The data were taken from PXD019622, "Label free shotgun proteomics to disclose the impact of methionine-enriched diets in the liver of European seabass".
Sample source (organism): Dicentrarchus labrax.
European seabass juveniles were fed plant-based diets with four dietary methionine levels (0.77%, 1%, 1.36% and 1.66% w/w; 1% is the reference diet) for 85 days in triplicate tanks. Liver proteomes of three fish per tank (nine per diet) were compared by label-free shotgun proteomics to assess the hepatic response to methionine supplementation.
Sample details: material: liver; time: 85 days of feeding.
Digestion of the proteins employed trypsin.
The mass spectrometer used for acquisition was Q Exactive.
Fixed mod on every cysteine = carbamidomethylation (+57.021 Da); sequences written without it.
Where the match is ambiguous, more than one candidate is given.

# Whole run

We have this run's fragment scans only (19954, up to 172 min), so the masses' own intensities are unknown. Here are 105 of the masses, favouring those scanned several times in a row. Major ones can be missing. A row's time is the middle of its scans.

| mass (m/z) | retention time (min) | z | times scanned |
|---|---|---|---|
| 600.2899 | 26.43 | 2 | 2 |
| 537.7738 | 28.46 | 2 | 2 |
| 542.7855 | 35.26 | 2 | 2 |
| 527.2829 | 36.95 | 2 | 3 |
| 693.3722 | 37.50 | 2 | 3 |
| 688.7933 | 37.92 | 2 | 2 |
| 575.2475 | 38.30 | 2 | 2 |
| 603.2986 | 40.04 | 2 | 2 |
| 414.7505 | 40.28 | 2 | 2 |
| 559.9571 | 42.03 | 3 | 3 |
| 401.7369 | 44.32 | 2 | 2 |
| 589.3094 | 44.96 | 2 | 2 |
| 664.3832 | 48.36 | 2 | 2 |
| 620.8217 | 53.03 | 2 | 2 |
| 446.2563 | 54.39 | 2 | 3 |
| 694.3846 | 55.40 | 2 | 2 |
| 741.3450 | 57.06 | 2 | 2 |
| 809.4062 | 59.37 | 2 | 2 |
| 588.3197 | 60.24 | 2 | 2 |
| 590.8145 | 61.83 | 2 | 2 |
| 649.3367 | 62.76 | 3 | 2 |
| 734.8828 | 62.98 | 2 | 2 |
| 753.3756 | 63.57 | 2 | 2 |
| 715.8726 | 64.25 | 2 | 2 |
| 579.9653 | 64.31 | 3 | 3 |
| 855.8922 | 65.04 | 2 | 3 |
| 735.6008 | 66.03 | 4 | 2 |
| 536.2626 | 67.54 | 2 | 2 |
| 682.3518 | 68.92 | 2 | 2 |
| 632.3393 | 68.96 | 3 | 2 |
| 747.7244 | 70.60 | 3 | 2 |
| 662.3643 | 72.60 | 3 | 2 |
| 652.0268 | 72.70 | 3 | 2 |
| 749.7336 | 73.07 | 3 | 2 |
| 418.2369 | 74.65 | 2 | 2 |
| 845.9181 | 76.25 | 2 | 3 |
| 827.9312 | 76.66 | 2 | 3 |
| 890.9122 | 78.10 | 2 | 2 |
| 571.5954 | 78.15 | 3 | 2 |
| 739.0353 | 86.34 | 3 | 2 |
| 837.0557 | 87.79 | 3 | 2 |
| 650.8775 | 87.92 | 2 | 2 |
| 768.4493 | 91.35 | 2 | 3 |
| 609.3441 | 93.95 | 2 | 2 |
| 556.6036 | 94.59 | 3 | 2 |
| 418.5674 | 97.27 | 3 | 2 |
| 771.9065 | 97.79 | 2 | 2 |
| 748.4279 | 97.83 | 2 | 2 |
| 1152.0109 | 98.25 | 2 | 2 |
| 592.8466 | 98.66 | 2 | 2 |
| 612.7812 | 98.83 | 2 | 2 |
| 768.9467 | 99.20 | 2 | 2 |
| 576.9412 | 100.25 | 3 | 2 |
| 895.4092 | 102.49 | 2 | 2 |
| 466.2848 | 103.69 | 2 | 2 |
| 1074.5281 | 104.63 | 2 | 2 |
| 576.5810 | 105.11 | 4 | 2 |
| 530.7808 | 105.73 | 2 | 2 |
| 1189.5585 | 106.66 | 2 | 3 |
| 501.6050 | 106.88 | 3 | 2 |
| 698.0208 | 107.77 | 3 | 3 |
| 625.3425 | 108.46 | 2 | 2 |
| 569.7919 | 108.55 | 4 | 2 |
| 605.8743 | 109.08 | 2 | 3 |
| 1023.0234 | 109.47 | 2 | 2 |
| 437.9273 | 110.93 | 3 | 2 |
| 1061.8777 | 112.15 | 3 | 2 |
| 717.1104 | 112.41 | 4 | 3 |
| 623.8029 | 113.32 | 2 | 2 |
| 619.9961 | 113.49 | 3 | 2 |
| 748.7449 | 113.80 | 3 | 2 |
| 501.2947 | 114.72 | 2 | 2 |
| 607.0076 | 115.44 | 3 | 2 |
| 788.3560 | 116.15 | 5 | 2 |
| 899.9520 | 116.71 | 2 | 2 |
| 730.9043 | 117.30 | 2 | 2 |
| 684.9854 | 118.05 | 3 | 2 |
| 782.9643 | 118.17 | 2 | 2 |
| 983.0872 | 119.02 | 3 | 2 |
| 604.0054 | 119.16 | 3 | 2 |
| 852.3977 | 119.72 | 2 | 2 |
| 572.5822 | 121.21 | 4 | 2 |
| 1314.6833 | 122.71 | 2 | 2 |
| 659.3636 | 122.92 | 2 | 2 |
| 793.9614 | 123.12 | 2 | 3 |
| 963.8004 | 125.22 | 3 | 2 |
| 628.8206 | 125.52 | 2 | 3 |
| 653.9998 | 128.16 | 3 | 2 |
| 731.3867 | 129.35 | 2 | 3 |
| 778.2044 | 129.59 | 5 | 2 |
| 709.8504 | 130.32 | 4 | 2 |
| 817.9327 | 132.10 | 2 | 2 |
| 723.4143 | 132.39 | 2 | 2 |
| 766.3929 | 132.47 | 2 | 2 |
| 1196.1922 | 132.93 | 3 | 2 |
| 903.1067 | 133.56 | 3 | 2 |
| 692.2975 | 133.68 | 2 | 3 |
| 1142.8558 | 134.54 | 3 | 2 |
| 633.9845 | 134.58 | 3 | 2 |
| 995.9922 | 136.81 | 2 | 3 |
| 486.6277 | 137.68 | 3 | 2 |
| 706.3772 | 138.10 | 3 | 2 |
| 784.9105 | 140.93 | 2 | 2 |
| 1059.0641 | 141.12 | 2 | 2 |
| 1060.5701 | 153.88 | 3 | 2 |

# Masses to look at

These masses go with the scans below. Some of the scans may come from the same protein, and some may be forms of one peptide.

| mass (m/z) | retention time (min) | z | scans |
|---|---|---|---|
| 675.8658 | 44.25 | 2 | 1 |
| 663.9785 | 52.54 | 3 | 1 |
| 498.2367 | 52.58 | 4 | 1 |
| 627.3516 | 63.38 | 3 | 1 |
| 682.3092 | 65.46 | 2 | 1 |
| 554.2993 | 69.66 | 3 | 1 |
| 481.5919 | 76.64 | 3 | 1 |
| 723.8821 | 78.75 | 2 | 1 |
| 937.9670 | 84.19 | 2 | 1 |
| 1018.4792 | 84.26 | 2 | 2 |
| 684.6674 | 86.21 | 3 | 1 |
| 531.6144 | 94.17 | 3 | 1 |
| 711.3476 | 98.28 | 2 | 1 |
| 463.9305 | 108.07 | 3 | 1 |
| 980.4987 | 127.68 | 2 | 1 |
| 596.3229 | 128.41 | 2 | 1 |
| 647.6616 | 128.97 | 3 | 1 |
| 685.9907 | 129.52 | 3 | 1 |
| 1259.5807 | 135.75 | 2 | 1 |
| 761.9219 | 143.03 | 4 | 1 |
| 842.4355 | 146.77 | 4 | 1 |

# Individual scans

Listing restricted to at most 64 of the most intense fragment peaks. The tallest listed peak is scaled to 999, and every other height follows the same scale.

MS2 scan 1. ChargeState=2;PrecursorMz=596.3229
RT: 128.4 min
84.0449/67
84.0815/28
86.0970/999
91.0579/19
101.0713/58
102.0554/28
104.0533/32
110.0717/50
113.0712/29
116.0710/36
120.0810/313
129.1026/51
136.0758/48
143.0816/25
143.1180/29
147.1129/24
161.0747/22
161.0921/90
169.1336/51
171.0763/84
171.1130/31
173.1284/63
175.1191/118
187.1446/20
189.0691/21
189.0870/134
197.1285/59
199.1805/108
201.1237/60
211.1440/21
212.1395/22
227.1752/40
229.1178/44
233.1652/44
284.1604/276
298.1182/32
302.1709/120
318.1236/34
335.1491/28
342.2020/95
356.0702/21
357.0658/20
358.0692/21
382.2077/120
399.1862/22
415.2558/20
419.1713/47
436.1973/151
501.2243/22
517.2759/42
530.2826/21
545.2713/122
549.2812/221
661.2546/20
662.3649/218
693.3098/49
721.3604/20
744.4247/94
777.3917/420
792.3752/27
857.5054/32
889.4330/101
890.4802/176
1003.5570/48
Plausible peptides:
  TSLLDIITCR (very high)
From: ATP-binding cassette sub-family G member 8 (abcg8, A0A8C4IBD8)
Ions assigned: {"175.1191": "y1+", "335.1491": "y2+", "436.1973": "y3+", "549.2812": "y4+", "662.3649": "y5+", "777.3917": "y6+", "890.4802": "y7+", "1003.5570": "y8+", "189.0870": "b2+", "302.1709": "b3+", "415.2558": "b4+", "530.2826": "b5+", "857.5054": "b8+", "318.1236": "y2-NH3+", "419.1713": "y3-NH3+", "171.0763": "b2-H2O+", "284.1604": "b3-H2O+", "161.0921": "a2+", "173.1284": "int. SL-CO", "199.1805": "int. LL-CO", "201.1237": "int. SL", "227.1752": "int. LL", "229.1178": "int. LD", "342.2020": "int. LLD", "86.0970": "L/I immonium"}

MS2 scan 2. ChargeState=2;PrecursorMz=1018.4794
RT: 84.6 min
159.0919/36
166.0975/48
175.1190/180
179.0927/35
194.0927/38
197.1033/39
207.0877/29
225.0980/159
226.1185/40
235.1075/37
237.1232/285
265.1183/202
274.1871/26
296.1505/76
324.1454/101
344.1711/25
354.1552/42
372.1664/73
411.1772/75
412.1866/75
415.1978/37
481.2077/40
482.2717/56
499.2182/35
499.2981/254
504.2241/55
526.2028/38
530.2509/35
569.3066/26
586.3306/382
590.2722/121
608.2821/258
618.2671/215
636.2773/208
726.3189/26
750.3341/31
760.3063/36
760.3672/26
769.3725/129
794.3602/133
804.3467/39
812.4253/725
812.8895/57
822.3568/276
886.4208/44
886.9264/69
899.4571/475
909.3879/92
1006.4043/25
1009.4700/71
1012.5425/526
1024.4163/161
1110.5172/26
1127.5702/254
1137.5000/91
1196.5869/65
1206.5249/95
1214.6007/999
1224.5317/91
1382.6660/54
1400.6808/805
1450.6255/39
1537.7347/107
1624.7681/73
Plausible peptides:
  TYFSHWSDLSPESPQVR (very high)
From: Globin domain-containing protein (LOC127357144, A0A8P4KR17)
Ions assigned: {"175.1190": "y1+", "274.1871": "y2+", "499.2981": "y4+", "586.3306": "y5+", "812.4253": "y7+", "899.4571": "y8+", "1012.5425": "y9+", "1127.5702": "y10+", "1214.6007": "y11+", "1400.6808": "y12+", "1537.7347": "y13+", "769.3725": "y13++", "1624.7681": "y14+", "812.8895": "y14++", "886.4208": "y15++", "265.1183": "b2+", "412.1866": "b3+", "499.2182": "b4+", "636.2773": "b5+", "822.3568": "b6+", "909.3879": "b7+", "1024.4163": "b8+", "1137.5000": "b9+", "1224.5317": "b10+", "1450.6255": "b12+", "482.2717": "y4-NH3+", "569.3066": "y5-NH3+", "1196.5869": "y11-H2O+", "1382.6660": "y12-H2O+", "760.3672": "y13-H2O++", "481.2077": "b4-H2O+", "618.2671": "b5-H2O+", "804.3467": "b6-H2O+", "1006.4043": "b8-H2O+", "1206.5249": "b10-H2O+", "237.1232": "a2+", "608.2821": "a5+", "794.3602": "a6+", "1009.4700": "prec-H2O++", "197.1033": "int. SH-CO", "207.0877": "int. SH-H2O", "225.0980": "int. SH", "226.1185": "int. PQ", "235.1075": "int. FS", "296.1505": "int. HW-CO", "324.1454": "int. HW", "354.1552": "int. FSH-H2O", "372.1664": "int. FSH", "411.1772": "int. SHW", "526.2028": "int. HWSD", "159.0919": "W immonium", "886.9264": "y15++ M+1"}

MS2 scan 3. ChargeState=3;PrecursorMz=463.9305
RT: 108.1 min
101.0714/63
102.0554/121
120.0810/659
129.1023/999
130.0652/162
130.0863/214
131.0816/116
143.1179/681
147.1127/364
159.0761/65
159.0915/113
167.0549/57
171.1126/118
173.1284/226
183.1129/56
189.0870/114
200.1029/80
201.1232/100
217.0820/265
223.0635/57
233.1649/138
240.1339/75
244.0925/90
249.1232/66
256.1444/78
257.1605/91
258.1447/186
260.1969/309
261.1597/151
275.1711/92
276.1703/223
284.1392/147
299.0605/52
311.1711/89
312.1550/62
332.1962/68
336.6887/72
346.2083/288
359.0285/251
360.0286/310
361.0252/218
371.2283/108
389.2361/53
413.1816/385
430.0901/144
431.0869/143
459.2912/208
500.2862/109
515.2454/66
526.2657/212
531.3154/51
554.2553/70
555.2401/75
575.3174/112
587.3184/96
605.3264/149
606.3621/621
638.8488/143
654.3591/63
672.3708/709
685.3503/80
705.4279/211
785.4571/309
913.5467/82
Plausible peptides:
  LSEFKLPWEIK (very high)
From: ATP-binding cassette sub-family G member 8 (abcg8, A0A8C4IBD8)
Ions assigned: {"147.1127": "y1+", "260.1969": "y2+", "389.2361": "y3+", "575.3174": "y4+", "672.3708": "y5+", "336.6887": "y5++", "785.4571": "y6+", "913.5467": "y7+", "638.8488": "y10++", "201.1232": "b2+", "605.3264": "b5+", "129.1023": "y1-H2O+", "130.0863": "y1-NH3+", "371.2283": "y3-H2O+", "654.3591": "y5-H2O+", "183.1129": "b2-H2O+", "312.1550": "b3-H2O+", "587.3184": "b5-H2O+", "173.1284": "a2+", "413.1816": "int. PWE", "526.2657": "int. LPWE", "102.0554": "E immonium", "120.0810": "F immonium", "159.0915": "W immonium"}

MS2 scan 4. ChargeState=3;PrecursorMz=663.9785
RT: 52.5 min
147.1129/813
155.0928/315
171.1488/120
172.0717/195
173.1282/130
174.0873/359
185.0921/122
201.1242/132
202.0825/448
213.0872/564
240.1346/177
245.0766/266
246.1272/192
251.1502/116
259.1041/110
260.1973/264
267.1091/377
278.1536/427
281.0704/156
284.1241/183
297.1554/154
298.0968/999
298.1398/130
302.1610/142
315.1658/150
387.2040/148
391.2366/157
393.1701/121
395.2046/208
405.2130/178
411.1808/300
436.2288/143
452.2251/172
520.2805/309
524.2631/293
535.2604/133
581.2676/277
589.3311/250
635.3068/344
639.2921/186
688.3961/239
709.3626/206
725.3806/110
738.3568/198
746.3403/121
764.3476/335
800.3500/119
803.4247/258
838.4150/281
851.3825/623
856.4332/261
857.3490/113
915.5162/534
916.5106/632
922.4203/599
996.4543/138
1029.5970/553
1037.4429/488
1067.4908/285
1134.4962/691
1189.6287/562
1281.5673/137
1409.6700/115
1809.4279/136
Plausible peptides:
  NSLHEKFPDASEDELMK (very high)
From: IQ motif containing GTPase activating protein 2 (iqgap2, A0A8C4IQQ0)
Ions assigned: {"147.1129": "y1+", "278.1536": "y2+", "391.2366": "y3+", "520.2805": "y4+", "635.3068": "y5+", "764.3476": "y6+", "851.3825": "y7+", "922.4203": "y8+", "1037.4429": "y9+", "1134.4962": "y10+", "1281.5673": "y11+", "1409.6700": "y12+", "202.0825": "b2+", "315.1658": "b3+", "452.2251": "b4+", "581.2676": "b5+", "709.3626": "b6+", "856.4332": "b7+", "800.3500": "b14++", "746.3403": "y6-H2O+", "297.1554": "b3-H2O+", "298.1398": "b3-NH3+", "838.4150": "b7-H2O+", "174.0873": "a2+", "173.1282": "int. SL-CO", "185.0921": "int. PD-CO", "201.1242": "int. SL", "213.0872": "int. PD", "245.0766": "int. ED", "251.1502": "int. LH", "267.1091": "int. HE", "284.1241": "int. PDA", "387.2040": "int. EKF-H2O", "395.2046": "int. HEK", "405.2130": "int. EKF"}
Probable second peptide in the scan: HCILDVSGNAIK/2 at m/z 663.85, with y2+ 260.1973, b2+ 298.0968, b3+ 411.1808, b4+ 524.2631, y6+ 589.3311, b5+ 639.2921, y7+ 688.3961, b6+ 738.3568, y8+ 803.4247, y9+ 916.5106, b9+ 996.4543, y10+ 1029.5970, b10+ 1067.4908, y11+ 1189.6287

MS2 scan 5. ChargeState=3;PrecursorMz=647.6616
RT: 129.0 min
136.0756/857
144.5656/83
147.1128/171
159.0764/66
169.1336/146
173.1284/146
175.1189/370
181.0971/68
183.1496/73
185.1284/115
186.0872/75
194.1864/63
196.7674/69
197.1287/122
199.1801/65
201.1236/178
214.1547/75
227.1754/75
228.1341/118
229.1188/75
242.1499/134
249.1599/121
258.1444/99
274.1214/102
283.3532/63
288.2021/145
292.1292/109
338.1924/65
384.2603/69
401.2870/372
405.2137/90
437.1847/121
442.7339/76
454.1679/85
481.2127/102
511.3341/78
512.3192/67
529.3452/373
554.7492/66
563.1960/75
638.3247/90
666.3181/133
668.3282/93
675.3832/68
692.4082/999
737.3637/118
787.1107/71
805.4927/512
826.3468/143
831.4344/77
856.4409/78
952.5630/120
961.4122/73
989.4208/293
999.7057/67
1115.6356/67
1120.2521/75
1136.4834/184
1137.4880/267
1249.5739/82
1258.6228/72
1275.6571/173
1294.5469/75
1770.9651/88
Plausible peptides:
  LSNDHVCYFLYQILR (very high)
From: Mitogen-activated protein kinase (mapk3, A0A8C4IMB3)
Ions assigned: {"175.1189": "y1+", "288.2021": "y2+", "401.2870": "y3+", "529.3452": "y4+", "692.4082": "y5+", "805.4927": "y6+", "952.5630": "y7+", "1115.6356": "y8+", "1275.6571": "y9+", "638.3247": "y9++", "201.1236": "b2+", "666.3181": "b6+", "826.3468": "b7+", "989.4208": "b8+", "1136.4834": "b9+", "1249.5739": "b10+", "384.2603": "y3-NH3+", "511.3341": "y4-H2O+", "512.3192": "y4-NH3+", "675.3832": "y5-NH3+", "338.1924": "y5-NH3++", "1258.6228": "y9-NH3+", "173.1284": "a2+", "199.1801": "int. IL-CO", "214.1547": "int. QI-CO", "227.1754": "int. IL", "242.1499": "int. QI", "292.1292": "int. YQ", "405.2137": "int. LYQ", "454.1679": "int. SNDH", "136.0756": "Y immonium"}

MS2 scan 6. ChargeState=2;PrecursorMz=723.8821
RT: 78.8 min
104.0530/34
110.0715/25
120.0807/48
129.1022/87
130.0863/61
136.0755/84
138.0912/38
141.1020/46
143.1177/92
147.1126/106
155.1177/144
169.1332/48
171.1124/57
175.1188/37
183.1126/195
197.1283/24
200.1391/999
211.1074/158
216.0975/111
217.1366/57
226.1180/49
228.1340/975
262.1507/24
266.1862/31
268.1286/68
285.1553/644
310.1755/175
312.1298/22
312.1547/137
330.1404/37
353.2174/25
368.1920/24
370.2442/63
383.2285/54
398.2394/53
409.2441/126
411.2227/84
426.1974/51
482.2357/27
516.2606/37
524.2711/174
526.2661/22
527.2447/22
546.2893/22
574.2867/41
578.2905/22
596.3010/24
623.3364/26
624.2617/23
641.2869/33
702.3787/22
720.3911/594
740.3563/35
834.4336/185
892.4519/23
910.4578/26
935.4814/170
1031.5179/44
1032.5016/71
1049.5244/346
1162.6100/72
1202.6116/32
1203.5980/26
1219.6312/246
Plausible peptides:
  NLGINTNPVDVYK (very high)
From: IQ motif containing GTPase activating protein 2 (iqgap2, A0A8C4IQQ0)
Ions assigned: {"147.1126": "y1+", "310.1755": "y2+", "409.2441": "y3+", "524.2711": "y4+", "623.3364": "y5+", "720.3911": "y6+", "834.4336": "y7+", "935.4814": "y8+", "1049.5244": "y9+", "1162.6100": "y10+", "1219.6312": "y11+", "228.1340": "b2+", "285.1553": "b3+", "398.2394": "b4+", "129.1022": "y1-H2O+", "130.0863": "y1-NH3+", "702.3787": "y6-H2O+", "1031.5179": "y9-H2O+", "1032.5016": "y9-NH3+", "516.2606": "y9-H2O++", "1202.6116": "y11-NH3+", "211.1074": "b2-NH3+", "268.1286": "b3-NH3+", "596.3010": "b6-NH3+", "200.1391": "a2+", "370.2442": "a4+", "143.1177": "int. LG-CO", "169.1332": "int. PV-CO", "171.1124": "int. LG", "197.1283": "int. PV", "216.0975": "int. NT", "312.1298": "int. NTN-H2O", "312.1547": "int. PVD", "330.1404": "int. NTN", "411.2227": "int. PVDV", "426.1974": "int. NPVD", "574.2867": "int. PVDVY", "136.0755": "Y immonium"}

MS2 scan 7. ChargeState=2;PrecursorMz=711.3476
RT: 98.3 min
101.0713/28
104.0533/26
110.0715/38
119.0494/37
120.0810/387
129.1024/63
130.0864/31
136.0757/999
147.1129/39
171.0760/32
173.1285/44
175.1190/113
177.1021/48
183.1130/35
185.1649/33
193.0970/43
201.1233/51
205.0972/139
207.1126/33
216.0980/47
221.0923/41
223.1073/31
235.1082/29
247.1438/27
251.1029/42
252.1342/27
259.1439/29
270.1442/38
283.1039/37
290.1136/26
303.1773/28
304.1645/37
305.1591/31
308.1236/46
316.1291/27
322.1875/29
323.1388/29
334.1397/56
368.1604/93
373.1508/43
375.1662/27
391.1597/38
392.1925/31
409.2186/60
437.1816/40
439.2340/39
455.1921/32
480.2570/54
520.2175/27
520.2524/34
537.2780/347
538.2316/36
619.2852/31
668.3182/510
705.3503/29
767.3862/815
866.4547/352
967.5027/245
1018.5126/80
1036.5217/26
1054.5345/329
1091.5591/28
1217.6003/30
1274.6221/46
Plausible peptides: none found

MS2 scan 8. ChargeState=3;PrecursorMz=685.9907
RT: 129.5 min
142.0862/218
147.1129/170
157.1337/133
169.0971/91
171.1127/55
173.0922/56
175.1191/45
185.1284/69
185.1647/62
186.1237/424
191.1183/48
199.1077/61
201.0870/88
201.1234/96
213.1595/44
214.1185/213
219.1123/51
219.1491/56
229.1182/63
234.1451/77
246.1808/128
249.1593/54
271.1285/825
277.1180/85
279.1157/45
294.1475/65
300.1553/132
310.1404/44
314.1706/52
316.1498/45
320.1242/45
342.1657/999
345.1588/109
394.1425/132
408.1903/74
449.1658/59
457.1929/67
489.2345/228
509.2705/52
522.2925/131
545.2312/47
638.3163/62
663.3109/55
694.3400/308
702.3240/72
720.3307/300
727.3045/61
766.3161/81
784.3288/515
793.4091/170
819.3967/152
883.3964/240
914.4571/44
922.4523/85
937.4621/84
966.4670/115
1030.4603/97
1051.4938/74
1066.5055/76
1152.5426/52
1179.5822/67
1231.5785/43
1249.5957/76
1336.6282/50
Plausible peptides:
  NVMFDISPTEEVGDFEVK (very high)
From: IQ motif containing GTPase activating protein 2 (iqgap2, A0A8C4IQQ0)
Ions assigned: {"147.1129": "y1+", "246.1808": "y2+", "522.2925": "y4+", "694.3400": "y6+", "793.4091": "y7+", "922.4523": "y8+", "1051.4938": "y9+", "1152.5426": "y10+", "1249.5957": "y11+", "1336.6282": "y12+", "214.1185": "b2+", "345.1588": "b3+", "1231.5785": "y11-H2O+", "702.3240": "b6-H2O+", "186.1237": "a2+", "316.1498": "int. DIS", "320.1242": "int. GDF", "394.1425": "int. MFD", "449.1658": "int. GDFE", "457.1929": "int. PTEE"}
Probable second peptide in the scan: LADLLESHLEEFVQAESK/3 at m/z 686.68, with b2+ 185.1284, y2+ 234.1451, b3+ 300.1553, y8+ 937.4621, y9+ 1066.5055, y10+ 1179.5822

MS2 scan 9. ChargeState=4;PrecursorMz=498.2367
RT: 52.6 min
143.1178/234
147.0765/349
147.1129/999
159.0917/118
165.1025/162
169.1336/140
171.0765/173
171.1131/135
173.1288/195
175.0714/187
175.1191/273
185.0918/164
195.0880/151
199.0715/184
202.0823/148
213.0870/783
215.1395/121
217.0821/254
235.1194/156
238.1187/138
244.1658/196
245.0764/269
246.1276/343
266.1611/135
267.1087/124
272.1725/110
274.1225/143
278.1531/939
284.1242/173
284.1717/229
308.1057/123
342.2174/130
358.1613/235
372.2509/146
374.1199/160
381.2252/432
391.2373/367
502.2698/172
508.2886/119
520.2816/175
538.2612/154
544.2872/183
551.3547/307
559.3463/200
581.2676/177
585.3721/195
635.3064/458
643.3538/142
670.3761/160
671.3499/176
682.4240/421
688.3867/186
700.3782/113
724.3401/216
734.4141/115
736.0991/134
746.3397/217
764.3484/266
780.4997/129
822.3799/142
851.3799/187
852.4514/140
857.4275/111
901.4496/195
Same neutral mass as scan 4, at another charge and at about the same time. The peaks in common include scan 4's b5+, y1+, y2+, y3+, y4+, y5+, y6+ and y7+.
Plausible peptides:
  NSLHEKFPDASEDELMK (very high)
From: IQ motif containing GTPase activating protein 2 (iqgap2, A0A8C4IQQ0)
Ions assigned: {"147.1129": "y1+", "278.1531": "y2+", "391.2373": "y3+", "520.2816": "y4+", "635.3064": "y5+", "764.3484": "y6+", "851.3799": "y7+", "202.0823": "b2+", "581.2676": "b5+", "502.2698": "y4-H2O+", "746.3397": "y6-H2O+", "284.1242": "int. PDA", "358.1613": "int. DEL", "374.1199": "int. EDE", "508.2886": "int. LHEK"}

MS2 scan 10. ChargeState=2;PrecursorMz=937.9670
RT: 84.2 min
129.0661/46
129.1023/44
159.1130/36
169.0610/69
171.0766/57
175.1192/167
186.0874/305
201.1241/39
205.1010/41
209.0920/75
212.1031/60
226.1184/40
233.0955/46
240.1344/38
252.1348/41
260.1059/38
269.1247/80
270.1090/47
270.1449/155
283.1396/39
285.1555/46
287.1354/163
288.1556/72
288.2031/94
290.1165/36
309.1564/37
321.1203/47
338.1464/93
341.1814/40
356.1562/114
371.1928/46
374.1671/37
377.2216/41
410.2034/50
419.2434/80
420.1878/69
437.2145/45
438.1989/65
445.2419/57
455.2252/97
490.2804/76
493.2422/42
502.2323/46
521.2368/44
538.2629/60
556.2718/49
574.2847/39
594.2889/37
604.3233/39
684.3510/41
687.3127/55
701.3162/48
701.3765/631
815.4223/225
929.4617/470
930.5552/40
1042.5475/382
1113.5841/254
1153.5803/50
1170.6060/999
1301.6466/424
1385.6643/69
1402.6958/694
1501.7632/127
Plausible peptides:
  GQTSVTMGALNNPNAMLR (very high)
From: IQ motif containing GTPase activating protein 2 (iqgap2, A0A8C4IQQ0)
Ions assigned: {"175.1192": "y1+", "288.2031": "y2+", "419.2434": "y3+", "490.2804": "y4+", "604.3233": "y5+", "701.3765": "y6+", "815.4223": "y7+", "929.4617": "y8+", "1042.5475": "y9+", "1113.5841": "y10+", "1170.6060": "y11+", "1301.6466": "y12+", "1402.6958": "y13+", "1501.7632": "y14+", "186.0874": "b2+", "287.1354": "b3+", "374.1671": "b4+", "574.2847": "b6+", "684.3510": "y6-NH3+", "1153.5803": "y11-NH3+", "169.0610": "b2-NH3+", "269.1247": "b3-H2O+", "270.1090": "b3-NH3+", "356.1562": "b4-H2O+", "455.2252": "b5-H2O+", "556.2718": "b6-H2O+", "687.3127": "b7-H2O+", "129.0661": "int. GA", "201.1241": "int. VT", "205.1010": "int. TM-CO", "212.1031": "int. NP", "233.0955": "int. TM", "260.1059": "int. MGA", "270.1449": "int. TSV-H2O", "283.1396": "int. PNA", "288.1556": "int. TSV", "290.1165": "int. TMG"}

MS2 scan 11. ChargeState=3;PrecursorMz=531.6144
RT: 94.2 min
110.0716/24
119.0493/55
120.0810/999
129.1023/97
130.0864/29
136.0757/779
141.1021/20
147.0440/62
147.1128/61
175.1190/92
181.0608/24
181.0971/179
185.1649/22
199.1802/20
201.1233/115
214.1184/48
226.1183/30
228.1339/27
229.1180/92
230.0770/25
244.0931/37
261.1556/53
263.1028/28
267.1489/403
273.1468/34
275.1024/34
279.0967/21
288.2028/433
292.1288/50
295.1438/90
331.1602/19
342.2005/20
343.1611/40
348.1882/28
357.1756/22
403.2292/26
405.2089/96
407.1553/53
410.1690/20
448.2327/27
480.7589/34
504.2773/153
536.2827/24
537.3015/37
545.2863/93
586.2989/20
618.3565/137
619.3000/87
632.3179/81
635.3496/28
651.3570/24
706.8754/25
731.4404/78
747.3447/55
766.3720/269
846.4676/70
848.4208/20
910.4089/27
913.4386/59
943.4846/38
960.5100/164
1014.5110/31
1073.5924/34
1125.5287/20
Plausible peptides:
  YQDLINDISKDIR (very high)
From: IQ motif containing GTPase activating protein 2 (iqgap2, A0A8C4IQQ0)
Ions assigned: {"175.1190": "y1+", "288.2028": "y2+", "403.2292": "y3+", "618.3565": "y5+", "731.4404": "y6+", "846.4676": "y7+", "960.5100": "y8+", "480.7589": "y8++", "1073.5924": "y9+", "537.3015": "y9++", "651.3570": "y11++", "292.1288": "b2+", "407.1553": "b3+", "943.4846": "y8-NH3+", "706.8754": "y12-NH3++", "275.1024": "b2-NH3+", "331.1602": "int. SKD", "342.2005": "int. DLI", "343.1611": "int. IND", "357.1756": "int. QDL", "136.0757": "Y immonium"}
Probable second peptide in the scan: FFFDVGSNK/2 at m/z 530.76, with y1+ 147.1128, y2+ 261.1556, b2+ 295.1438, y3+ 348.1882, y4+ 405.2089, y5+ 504.2773, y6+ 619.3000, y7+ 766.3720, y8+ 913.4386

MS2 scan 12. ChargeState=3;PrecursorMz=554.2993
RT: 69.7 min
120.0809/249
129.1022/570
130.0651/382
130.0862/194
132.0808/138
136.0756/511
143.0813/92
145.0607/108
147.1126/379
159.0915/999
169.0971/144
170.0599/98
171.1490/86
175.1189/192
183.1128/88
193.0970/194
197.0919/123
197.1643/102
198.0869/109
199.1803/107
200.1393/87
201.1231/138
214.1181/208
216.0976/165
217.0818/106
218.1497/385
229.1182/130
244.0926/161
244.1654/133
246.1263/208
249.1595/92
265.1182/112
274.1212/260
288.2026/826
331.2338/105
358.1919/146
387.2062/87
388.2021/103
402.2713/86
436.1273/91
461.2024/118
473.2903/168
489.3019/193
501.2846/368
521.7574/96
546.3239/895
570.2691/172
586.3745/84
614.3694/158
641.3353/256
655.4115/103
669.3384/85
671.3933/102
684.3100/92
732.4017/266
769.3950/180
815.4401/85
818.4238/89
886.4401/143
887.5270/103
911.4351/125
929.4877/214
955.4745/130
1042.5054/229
Plausible peptides:
  KICVIGSGNWGSAIAK (very high)
From: Glycerol-3-phosphate dehydrogenase [NAD(+)] (GPD1, E6ZF31)
Ions assigned: {"147.1126": "y1+", "218.1497": "y2+", "331.2338": "y3+", "402.2713": "y4+", "489.3019": "y5+", "546.3239": "y6+", "732.4017": "y7+", "501.2846": "b4+", "614.3694": "b5+", "671.3933": "b6+", "815.4401": "b8+", "929.4877": "b9+", "129.1022": "y1-H2O+", "130.0862": "y1-NH3+", "200.1393": "y2-H2O+", "201.1231": "y2-NH3+", "358.1919": "y7-NH3++", "886.4401": "y9-NH3+", "193.0970": "b3-NH3++", "473.2903": "a4+", "586.3745": "a5+", "198.0869": "int. GSA-H2O", "216.0976": "int. GSA", "159.0915": "W immonium"}

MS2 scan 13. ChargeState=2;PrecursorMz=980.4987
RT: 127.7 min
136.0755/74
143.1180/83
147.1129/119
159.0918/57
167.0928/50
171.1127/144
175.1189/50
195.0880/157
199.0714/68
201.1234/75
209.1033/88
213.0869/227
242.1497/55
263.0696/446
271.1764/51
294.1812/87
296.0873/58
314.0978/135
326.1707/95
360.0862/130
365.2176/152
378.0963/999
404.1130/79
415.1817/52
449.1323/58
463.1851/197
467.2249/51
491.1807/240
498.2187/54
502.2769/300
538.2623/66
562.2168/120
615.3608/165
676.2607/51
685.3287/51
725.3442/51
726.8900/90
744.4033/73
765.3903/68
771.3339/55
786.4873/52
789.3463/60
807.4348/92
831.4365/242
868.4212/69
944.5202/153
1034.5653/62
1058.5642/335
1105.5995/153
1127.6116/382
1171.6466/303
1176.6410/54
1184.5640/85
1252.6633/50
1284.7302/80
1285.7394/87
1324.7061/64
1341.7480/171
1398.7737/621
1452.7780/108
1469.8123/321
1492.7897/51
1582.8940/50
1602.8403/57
Plausible peptides:
  M[Oxidation]DDLAGGLINLSELHAFK (very high)
From: a variant or close relative of Globin domain-containing protein (LOC127357144, A0A8P4KR17)
Ions assigned: {"147.1129": "y1+", "294.1812": "y2+", "365.2176": "y3+", "502.2769": "y4+", "615.3608": "y5+", "744.4033": "y6+", "831.4365": "y7+", "944.5202": "y8+", "1058.5642": "y9+", "1171.6466": "y10+", "1284.7302": "y11+", "1341.7480": "y12+", "1398.7737": "y13+", "1469.8123": "y14+", "1582.8940": "y15+", "263.0696": "b2+", "378.0963": "b3+", "491.1807": "b4+", "562.2168": "b5+", "676.2607": "b7+", "789.3463": "b8+", "1452.7780": "y14-NH3+", "726.8900": "y14-NH3++", "199.0714": "b2-CH4SO+", "314.0978": "b3-CH4SO+", "360.0862": "b3-H2O+", "498.2187": "b5-CH4SO+", "725.3442": "b8-CH4SO+", "771.3339": "b8-H2O+", "463.1851": "a4+", "143.1180": "int. GL-CO", "171.1127": "int. GL", "201.1234": "int. LS", "209.1033": "int. HA", "242.1497": "int. LAG", "415.1817": "int. DDLA", "467.2249": "int. SELH", "1285.7394": "y11+ M+1"}

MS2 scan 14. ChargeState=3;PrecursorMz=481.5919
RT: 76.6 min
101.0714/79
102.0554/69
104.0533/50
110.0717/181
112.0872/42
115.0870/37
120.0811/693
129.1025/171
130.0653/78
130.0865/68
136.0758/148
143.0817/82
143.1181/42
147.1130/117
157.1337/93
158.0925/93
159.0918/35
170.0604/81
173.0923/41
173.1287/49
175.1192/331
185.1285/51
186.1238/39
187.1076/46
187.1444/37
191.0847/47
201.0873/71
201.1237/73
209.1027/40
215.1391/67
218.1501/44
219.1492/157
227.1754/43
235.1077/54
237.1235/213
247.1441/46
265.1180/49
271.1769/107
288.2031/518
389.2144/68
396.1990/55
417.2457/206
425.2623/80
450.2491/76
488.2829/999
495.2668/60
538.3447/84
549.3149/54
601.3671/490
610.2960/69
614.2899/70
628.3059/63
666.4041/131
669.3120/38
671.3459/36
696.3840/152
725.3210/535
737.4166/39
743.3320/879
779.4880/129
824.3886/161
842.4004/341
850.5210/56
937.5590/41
Plausible peptides:
  EQRVDDVIAELR (very high)
From: ATP-binding cassette sub-family G member 8 (abcg8, A0A8C4IBD8)
Ions assigned: {"175.1192": "y1+", "288.2031": "y2+", "417.2457": "y3+", "488.2829": "y4+", "601.3671": "y5+", "628.3059": "b5+", "743.3320": "b6+", "842.4004": "b7+", "158.0925": "y1-NH3+", "271.1769": "y2-NH3+", "396.1990": "b3-H2O+", "495.2668": "b4-H2O+", "610.2960": "b5-H2O+", "725.3210": "b6-H2O+", "824.3886": "b7-H2O+", "102.0554": "a1+", "157.1337": "int. IA-CO", "173.0923": "int. AE-CO", "185.1285": "int. IA", "201.0873": "int. AE", "101.0714": "Q immonium", "112.0872": "R-NH3 immonium"}

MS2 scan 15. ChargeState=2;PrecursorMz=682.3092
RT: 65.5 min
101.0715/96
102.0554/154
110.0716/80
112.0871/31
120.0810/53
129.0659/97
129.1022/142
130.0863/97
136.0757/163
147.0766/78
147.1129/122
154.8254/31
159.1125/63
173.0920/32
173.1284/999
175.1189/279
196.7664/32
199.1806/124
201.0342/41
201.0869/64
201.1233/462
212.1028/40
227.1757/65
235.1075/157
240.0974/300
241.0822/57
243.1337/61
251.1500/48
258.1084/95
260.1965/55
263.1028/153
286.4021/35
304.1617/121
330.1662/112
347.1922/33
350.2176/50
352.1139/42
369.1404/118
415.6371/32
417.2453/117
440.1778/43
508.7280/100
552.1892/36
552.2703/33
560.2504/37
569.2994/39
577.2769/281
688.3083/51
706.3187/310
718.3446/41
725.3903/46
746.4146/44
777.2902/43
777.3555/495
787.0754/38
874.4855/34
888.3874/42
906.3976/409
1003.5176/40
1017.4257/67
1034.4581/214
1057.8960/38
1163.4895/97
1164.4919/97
Plausible peptides:
  SLEQEAECLER (very high)
From: ATP-binding cassette sub-family G member 8 (abcg8, A0A8C4IBD8)
Ions assigned: {"175.1189": "y1+", "304.1617": "y2+", "417.2453": "y3+", "577.2769": "y4+", "706.3187": "y5+", "777.3555": "y6+", "906.3976": "y7+", "1034.4581": "y8+", "1163.4895": "y9+", "201.1233": "b2+", "330.1662": "b3+", "560.2504": "y4-NH3+", "688.3083": "y5-H2O+", "888.3874": "y7-H2O+", "1017.4257": "y8-NH3+", "508.7280": "y8-H2O++", "173.1284": "a2+", "173.0920": "int. EA-CO", "201.0869": "int. EA", "240.0974": "int. EQ-H2O", "243.1337": "int. LE", "258.1084": "int. EQ", "101.0715": "Q immonium", "102.0554": "E immonium", "112.0871": "R-NH3 immonium", "1164.4919": "y9+ M+1"}

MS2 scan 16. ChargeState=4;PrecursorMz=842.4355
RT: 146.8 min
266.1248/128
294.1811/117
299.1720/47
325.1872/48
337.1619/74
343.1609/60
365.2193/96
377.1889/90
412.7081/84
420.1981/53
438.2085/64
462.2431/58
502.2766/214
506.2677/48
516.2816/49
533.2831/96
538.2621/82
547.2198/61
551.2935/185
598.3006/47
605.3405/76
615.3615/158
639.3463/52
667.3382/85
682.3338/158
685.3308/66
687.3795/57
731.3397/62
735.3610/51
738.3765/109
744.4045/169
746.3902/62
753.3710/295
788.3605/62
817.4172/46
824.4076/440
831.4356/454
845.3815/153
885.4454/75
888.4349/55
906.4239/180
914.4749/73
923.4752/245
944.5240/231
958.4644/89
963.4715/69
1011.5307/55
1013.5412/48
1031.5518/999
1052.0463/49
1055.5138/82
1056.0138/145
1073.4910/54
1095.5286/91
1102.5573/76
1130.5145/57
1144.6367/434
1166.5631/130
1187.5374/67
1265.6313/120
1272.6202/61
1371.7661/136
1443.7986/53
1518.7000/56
Plausible peptides:
  AHGATIMAAVGDAVGKMDDLAGGLISLSELHAFK (very high)
From: Globin domain-containing protein (LOC127357144, A0A8P4KR17)
Ions assigned: {"294.1811": "y2+", "365.2193": "y3+", "502.2766": "y4+", "615.3615": "y5+", "744.4045": "y6+", "831.4356": "y7+", "944.5240": "y8+", "1031.5518": "y9+", "516.2816": "y9++", "1144.6367": "y10+", "1371.7661": "y13+", "266.1248": "b3+", "337.1619": "b4+", "438.2085": "b5+", "551.2935": "b6+", "682.3338": "b7+", "753.3710": "b8+", "377.1889": "b8++", "824.4076": "b9+", "412.7081": "b9++", "923.4752": "b10+", "462.2431": "b10++", "1095.5286": "b12+", "1166.5631": "b13+", "1265.6313": "b14+", "906.4239": "b19++", "1055.5138": "b23++", "1013.5412": "y9-H2O+", "420.1981": "b5-H2O+", "533.2831": "b6-H2O+", "735.3610": "b8-H2O+", "299.1720": "int. AAVG", "343.1609": "int. AVGD", "1056.0138": "b23++ M+1"}

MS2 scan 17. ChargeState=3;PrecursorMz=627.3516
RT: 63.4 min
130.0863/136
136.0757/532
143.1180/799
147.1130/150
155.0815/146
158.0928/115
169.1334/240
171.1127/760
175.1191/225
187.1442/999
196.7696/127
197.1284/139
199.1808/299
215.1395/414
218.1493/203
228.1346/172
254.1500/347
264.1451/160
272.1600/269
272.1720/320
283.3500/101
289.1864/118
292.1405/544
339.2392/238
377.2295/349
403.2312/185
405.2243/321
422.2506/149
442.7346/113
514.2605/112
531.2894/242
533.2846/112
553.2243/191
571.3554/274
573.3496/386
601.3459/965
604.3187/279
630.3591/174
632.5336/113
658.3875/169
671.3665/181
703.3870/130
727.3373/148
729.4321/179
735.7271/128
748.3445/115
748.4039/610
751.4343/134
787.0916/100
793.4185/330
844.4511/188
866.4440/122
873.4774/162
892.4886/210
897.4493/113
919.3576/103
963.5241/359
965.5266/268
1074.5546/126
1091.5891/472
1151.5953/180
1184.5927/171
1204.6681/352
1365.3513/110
Plausible peptides:
  VATLPGHIQAVYVQNAAK (very high)
From: AP-3 complex subunit delta-1 (ap3d1, A0A8P4G485)
Ions assigned: {"147.1130": "y1+", "218.1493": "y2+", "289.1864": "y3+", "403.2312": "y4+", "531.2894": "y5+", "630.3591": "y6+", "793.4185": "y7+", "892.4886": "y8+", "963.5241": "y9+", "1091.5891": "y10+", "1204.6681": "y11+", "671.3665": "y12++", "748.4039": "y14++", "171.1127": "b2+", "272.1600": "b3+", "130.0863": "y1-NH3+", "514.2605": "y5-NH3+", "1074.5546": "y10-NH3+", "254.1500": "b3-H2O+", "143.1180": "a2+", "292.1405": "int. PGH", "405.2243": "int. LPGH", "533.2846": "int. PGHIQ", "604.3187": "int. PGHIQA", "136.0757": "Y immonium"}

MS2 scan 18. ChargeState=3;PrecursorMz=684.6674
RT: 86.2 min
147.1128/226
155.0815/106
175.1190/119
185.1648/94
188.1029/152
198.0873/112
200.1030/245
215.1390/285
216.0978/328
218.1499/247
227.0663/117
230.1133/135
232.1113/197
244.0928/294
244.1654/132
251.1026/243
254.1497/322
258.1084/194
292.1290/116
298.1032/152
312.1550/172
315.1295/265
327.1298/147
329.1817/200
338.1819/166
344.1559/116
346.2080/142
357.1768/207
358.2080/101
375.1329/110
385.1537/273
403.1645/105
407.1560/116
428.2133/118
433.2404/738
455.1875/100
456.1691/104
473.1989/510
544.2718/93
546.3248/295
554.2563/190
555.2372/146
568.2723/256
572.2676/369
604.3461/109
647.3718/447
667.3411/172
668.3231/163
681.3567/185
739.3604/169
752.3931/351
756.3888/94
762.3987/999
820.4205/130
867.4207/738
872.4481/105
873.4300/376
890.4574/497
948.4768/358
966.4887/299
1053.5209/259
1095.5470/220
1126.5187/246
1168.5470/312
Plausible peptides:
  NTQEVLAQDYQDTLSQAK (very high)
From: IQ motif containing GTPase activating protein 2 (iqgap2, A0A8C4IQQ0)
Ions assigned: {"147.1128": "y1+", "218.1499": "y2+", "346.2080": "y3+", "433.2404": "y4+", "546.3248": "y5+", "647.3718": "y6+", "762.3987": "y7+", "890.4574": "y8+", "1053.5209": "y9+", "1168.5470": "y10+", "216.0978": "b2+", "344.1559": "b3+", "473.1989": "b4+", "572.2676": "b5+", "756.3888": "b7+", "329.1817": "y3-NH3+", "872.4481": "y8-H2O+", "873.4300": "y8-NH3+", "198.0873": "b2-H2O+", "327.1298": "b3-NH3+", "455.1875": "b4-H2O+", "456.1691": "b4-NH3+", "554.2563": "b5-H2O+", "555.2372": "b5-NH3+", "667.3411": "b6-H2O+", "668.3231": "b6-NH3+", "739.3604": "b7-NH3+", "867.4207": "b8-NH3+", "188.1029": "a2+", "544.2718": "a5+", "200.1030": "int. AQ", "215.1390": "int. TL", "230.1133": "int. TQ", "244.0928": "int. QD", "258.1084": "int. QE", "292.1290": "int. YQ", "315.1295": "int. AQD", "357.1768": "int. QEV", "407.1560": "int. QDY", "428.2133": "int. LAQD"}

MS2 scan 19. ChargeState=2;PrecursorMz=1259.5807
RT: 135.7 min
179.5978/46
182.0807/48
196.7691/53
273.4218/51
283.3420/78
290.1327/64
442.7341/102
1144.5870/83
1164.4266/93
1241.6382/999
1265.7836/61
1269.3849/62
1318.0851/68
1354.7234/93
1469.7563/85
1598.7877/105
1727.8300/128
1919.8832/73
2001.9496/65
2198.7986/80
Plausible peptides:
  WMEACLEEDLPPTTELEEGLR (high)
From: IQ motif containing GTPase activating protein 2 (iqgap2, A0A8C4IQQ0)
Ions assigned: {"1144.5870": "y10+", "1241.6382": "y11+", "1354.7234": "y12+", "1469.7563": "y13+", "1598.7877": "y14+", "1727.8300": "y15+", "1164.4266": "b9+", "290.1327": "a2+"}

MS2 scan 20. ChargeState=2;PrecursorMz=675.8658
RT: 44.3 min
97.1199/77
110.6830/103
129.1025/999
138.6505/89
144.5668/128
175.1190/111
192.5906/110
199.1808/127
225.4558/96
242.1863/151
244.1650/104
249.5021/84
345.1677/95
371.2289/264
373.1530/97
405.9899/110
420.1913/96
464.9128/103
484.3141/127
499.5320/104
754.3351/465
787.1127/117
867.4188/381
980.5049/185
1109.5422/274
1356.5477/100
Plausible peptides:
  LKELIYDETAR (very high)
From: Mitogen-activated protein kinase (mapk3, A0A8C4IMB3)
Ions assigned: {"175.1190": "y1+", "754.3351": "y6+", "867.4188": "y7+", "980.5049": "y8+", "1109.5422": "y9+", "242.1863": "b2+", "371.2289": "b3+", "484.3141": "b4+"}

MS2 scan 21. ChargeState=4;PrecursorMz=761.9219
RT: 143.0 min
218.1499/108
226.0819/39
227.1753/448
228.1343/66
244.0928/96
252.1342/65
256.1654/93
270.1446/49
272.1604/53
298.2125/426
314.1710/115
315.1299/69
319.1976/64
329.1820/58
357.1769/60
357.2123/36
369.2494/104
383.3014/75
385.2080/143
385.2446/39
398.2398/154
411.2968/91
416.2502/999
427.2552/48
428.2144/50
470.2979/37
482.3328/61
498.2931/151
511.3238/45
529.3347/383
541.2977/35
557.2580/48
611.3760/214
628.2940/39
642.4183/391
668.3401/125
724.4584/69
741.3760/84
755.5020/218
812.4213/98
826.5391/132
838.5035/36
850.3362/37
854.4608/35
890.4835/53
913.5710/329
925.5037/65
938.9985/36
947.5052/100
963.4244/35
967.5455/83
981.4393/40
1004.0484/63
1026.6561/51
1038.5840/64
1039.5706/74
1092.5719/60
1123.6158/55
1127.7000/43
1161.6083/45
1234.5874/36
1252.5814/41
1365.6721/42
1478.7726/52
Plausible peptides:
  IIAIAEINEALNSGDHQQTLSALLLPTAK (very high)
From: IQ motif containing GTPase activating protein 2 (iqgap2, A0A8C4IQQ0)
Ions assigned: {"218.1499": "y2+", "319.1976": "y3+", "416.2502": "y4+", "529.3347": "y5+", "642.4183": "y6+", "755.5020": "y7+", "826.5391": "y8+", "913.5710": "y9+", "1026.6561": "y10+", "1127.7000": "y11+", "890.4835": "y17++", "947.5052": "y18++", "1004.0484": "y19++", "1039.5706": "y20++", "227.1753": "b2+", "298.2125": "b3+", "411.2968": "b4+", "482.3328": "b5+", "611.3760": "b6+", "724.4584": "b7+", "838.5035": "b8+", "967.5455": "b9+", "1038.5840": "b10+", "398.2398": "y4-H2O+", "511.3238": "y5-H2O+", "256.1654": "y5-H2O++", "369.2494": "y7-H2O++", "938.9985": "y18-NH3++", "383.3014": "a4+", "226.0819": "int. NE-H2O", "228.1343": "int. IN", "244.0928": "int. NE", "252.1342": "int. PTA-H2O", "270.1446": "int. PTA", "272.1604": "int. LSA", "314.1710": "int. IAE", "315.1299": "int. NEA", "357.1769": "int. EIN", "385.2080": "int. AIAE", "385.2446": "int. LSAL", "427.2552": "int. IAEI", "428.2144": "int. AEIN"}

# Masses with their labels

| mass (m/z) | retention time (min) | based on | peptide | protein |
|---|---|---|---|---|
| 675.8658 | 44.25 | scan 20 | LKELIYDETAR | mapk3 |
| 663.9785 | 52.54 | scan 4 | NSLHEKFPDASEDELMK | iqgap2 |
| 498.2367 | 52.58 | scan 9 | NSLHEKFPDASEDELMK | iqgap2 |
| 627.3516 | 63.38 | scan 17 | VATLPGHIQAVYVQNAAK | ap3d1 |
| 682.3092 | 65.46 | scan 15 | SLEQEAECLER | abcg8 |
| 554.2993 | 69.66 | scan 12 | KICVIGSGNWGSAIAK | GPD1 |
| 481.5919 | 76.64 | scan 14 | EQRVDDVIAELR | abcg8 |
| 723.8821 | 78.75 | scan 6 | NLGINTNPVDVYK | iqgap2 |
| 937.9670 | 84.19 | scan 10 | GQTSVTMGALNNPNAMLR | iqgap2 |
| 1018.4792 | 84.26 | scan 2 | TYFSHWSDLSPESPQVR | Globin domain-containing protein (A0A8P4KR17) |
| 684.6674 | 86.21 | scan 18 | NTQEVLAQDYQDTLSQAK | iqgap2 |
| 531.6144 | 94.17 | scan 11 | YQDLINDISKDIR | iqgap2 |
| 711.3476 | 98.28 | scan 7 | unlabelled | - |
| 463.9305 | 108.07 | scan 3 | LSEFKLPWEIK | abcg8 |
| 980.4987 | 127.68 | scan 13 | M[Oxidation]DDLAGGLINLSELHAFK | a variant or close relative of Globin domain-containing protein (A0A8P4KR17) |
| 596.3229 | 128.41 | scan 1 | TSLLDIITCR | abcg8 |
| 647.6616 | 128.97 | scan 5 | LSNDHVCYFLYQILR | mapk3 |
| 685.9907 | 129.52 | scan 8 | NVMFDISPTEEVGDFEVK | iqgap2 |
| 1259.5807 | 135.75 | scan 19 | WMEACLEEDLPPTTELEEGLR | iqgap2 |
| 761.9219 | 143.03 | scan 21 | IIAIAEINEALNSGDHQQTLSALLLPTAK | iqgap2 |
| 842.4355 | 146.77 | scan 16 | AHGATIMAAVGDAVGKMDDLAGGLISLSELHAFK | Globin domain-containing protein (A0A8P4KR17) |

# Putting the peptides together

- Scans 1, 3, 14 and 15: 4 peptides of ATP-binding cassette sub-family G member 8 (abcg8, A0A8C4IBD8). These scans cover residues 68-78, 109-118, 182-193 and 328-338 of its 675 residues.
- Scans 2, 13 and 16: 3 peptides of Globin domain-containing protein (LOC127357144, A0A8P4KR17) or of its close relatives.
- Scans 4, 6, 8, 9, 10, 11, 18, 19 and 21: 8 peptides of IQ motif containing GTPase activating protein 2 (iqgap2, A0A8C4IQQ0). These scans cover residues 50-70, 228-263, 538-566, 1091-1103, 1176-1192, 1483-1495 and 1594-1611 of its 1664 residues.
- Scans 5 and 20: 2 peptides of Mitogen-activated protein kinase (mapk3, A0A8C4IMB3). These scans cover residues 158-172 and 380-390 of its 398 residues.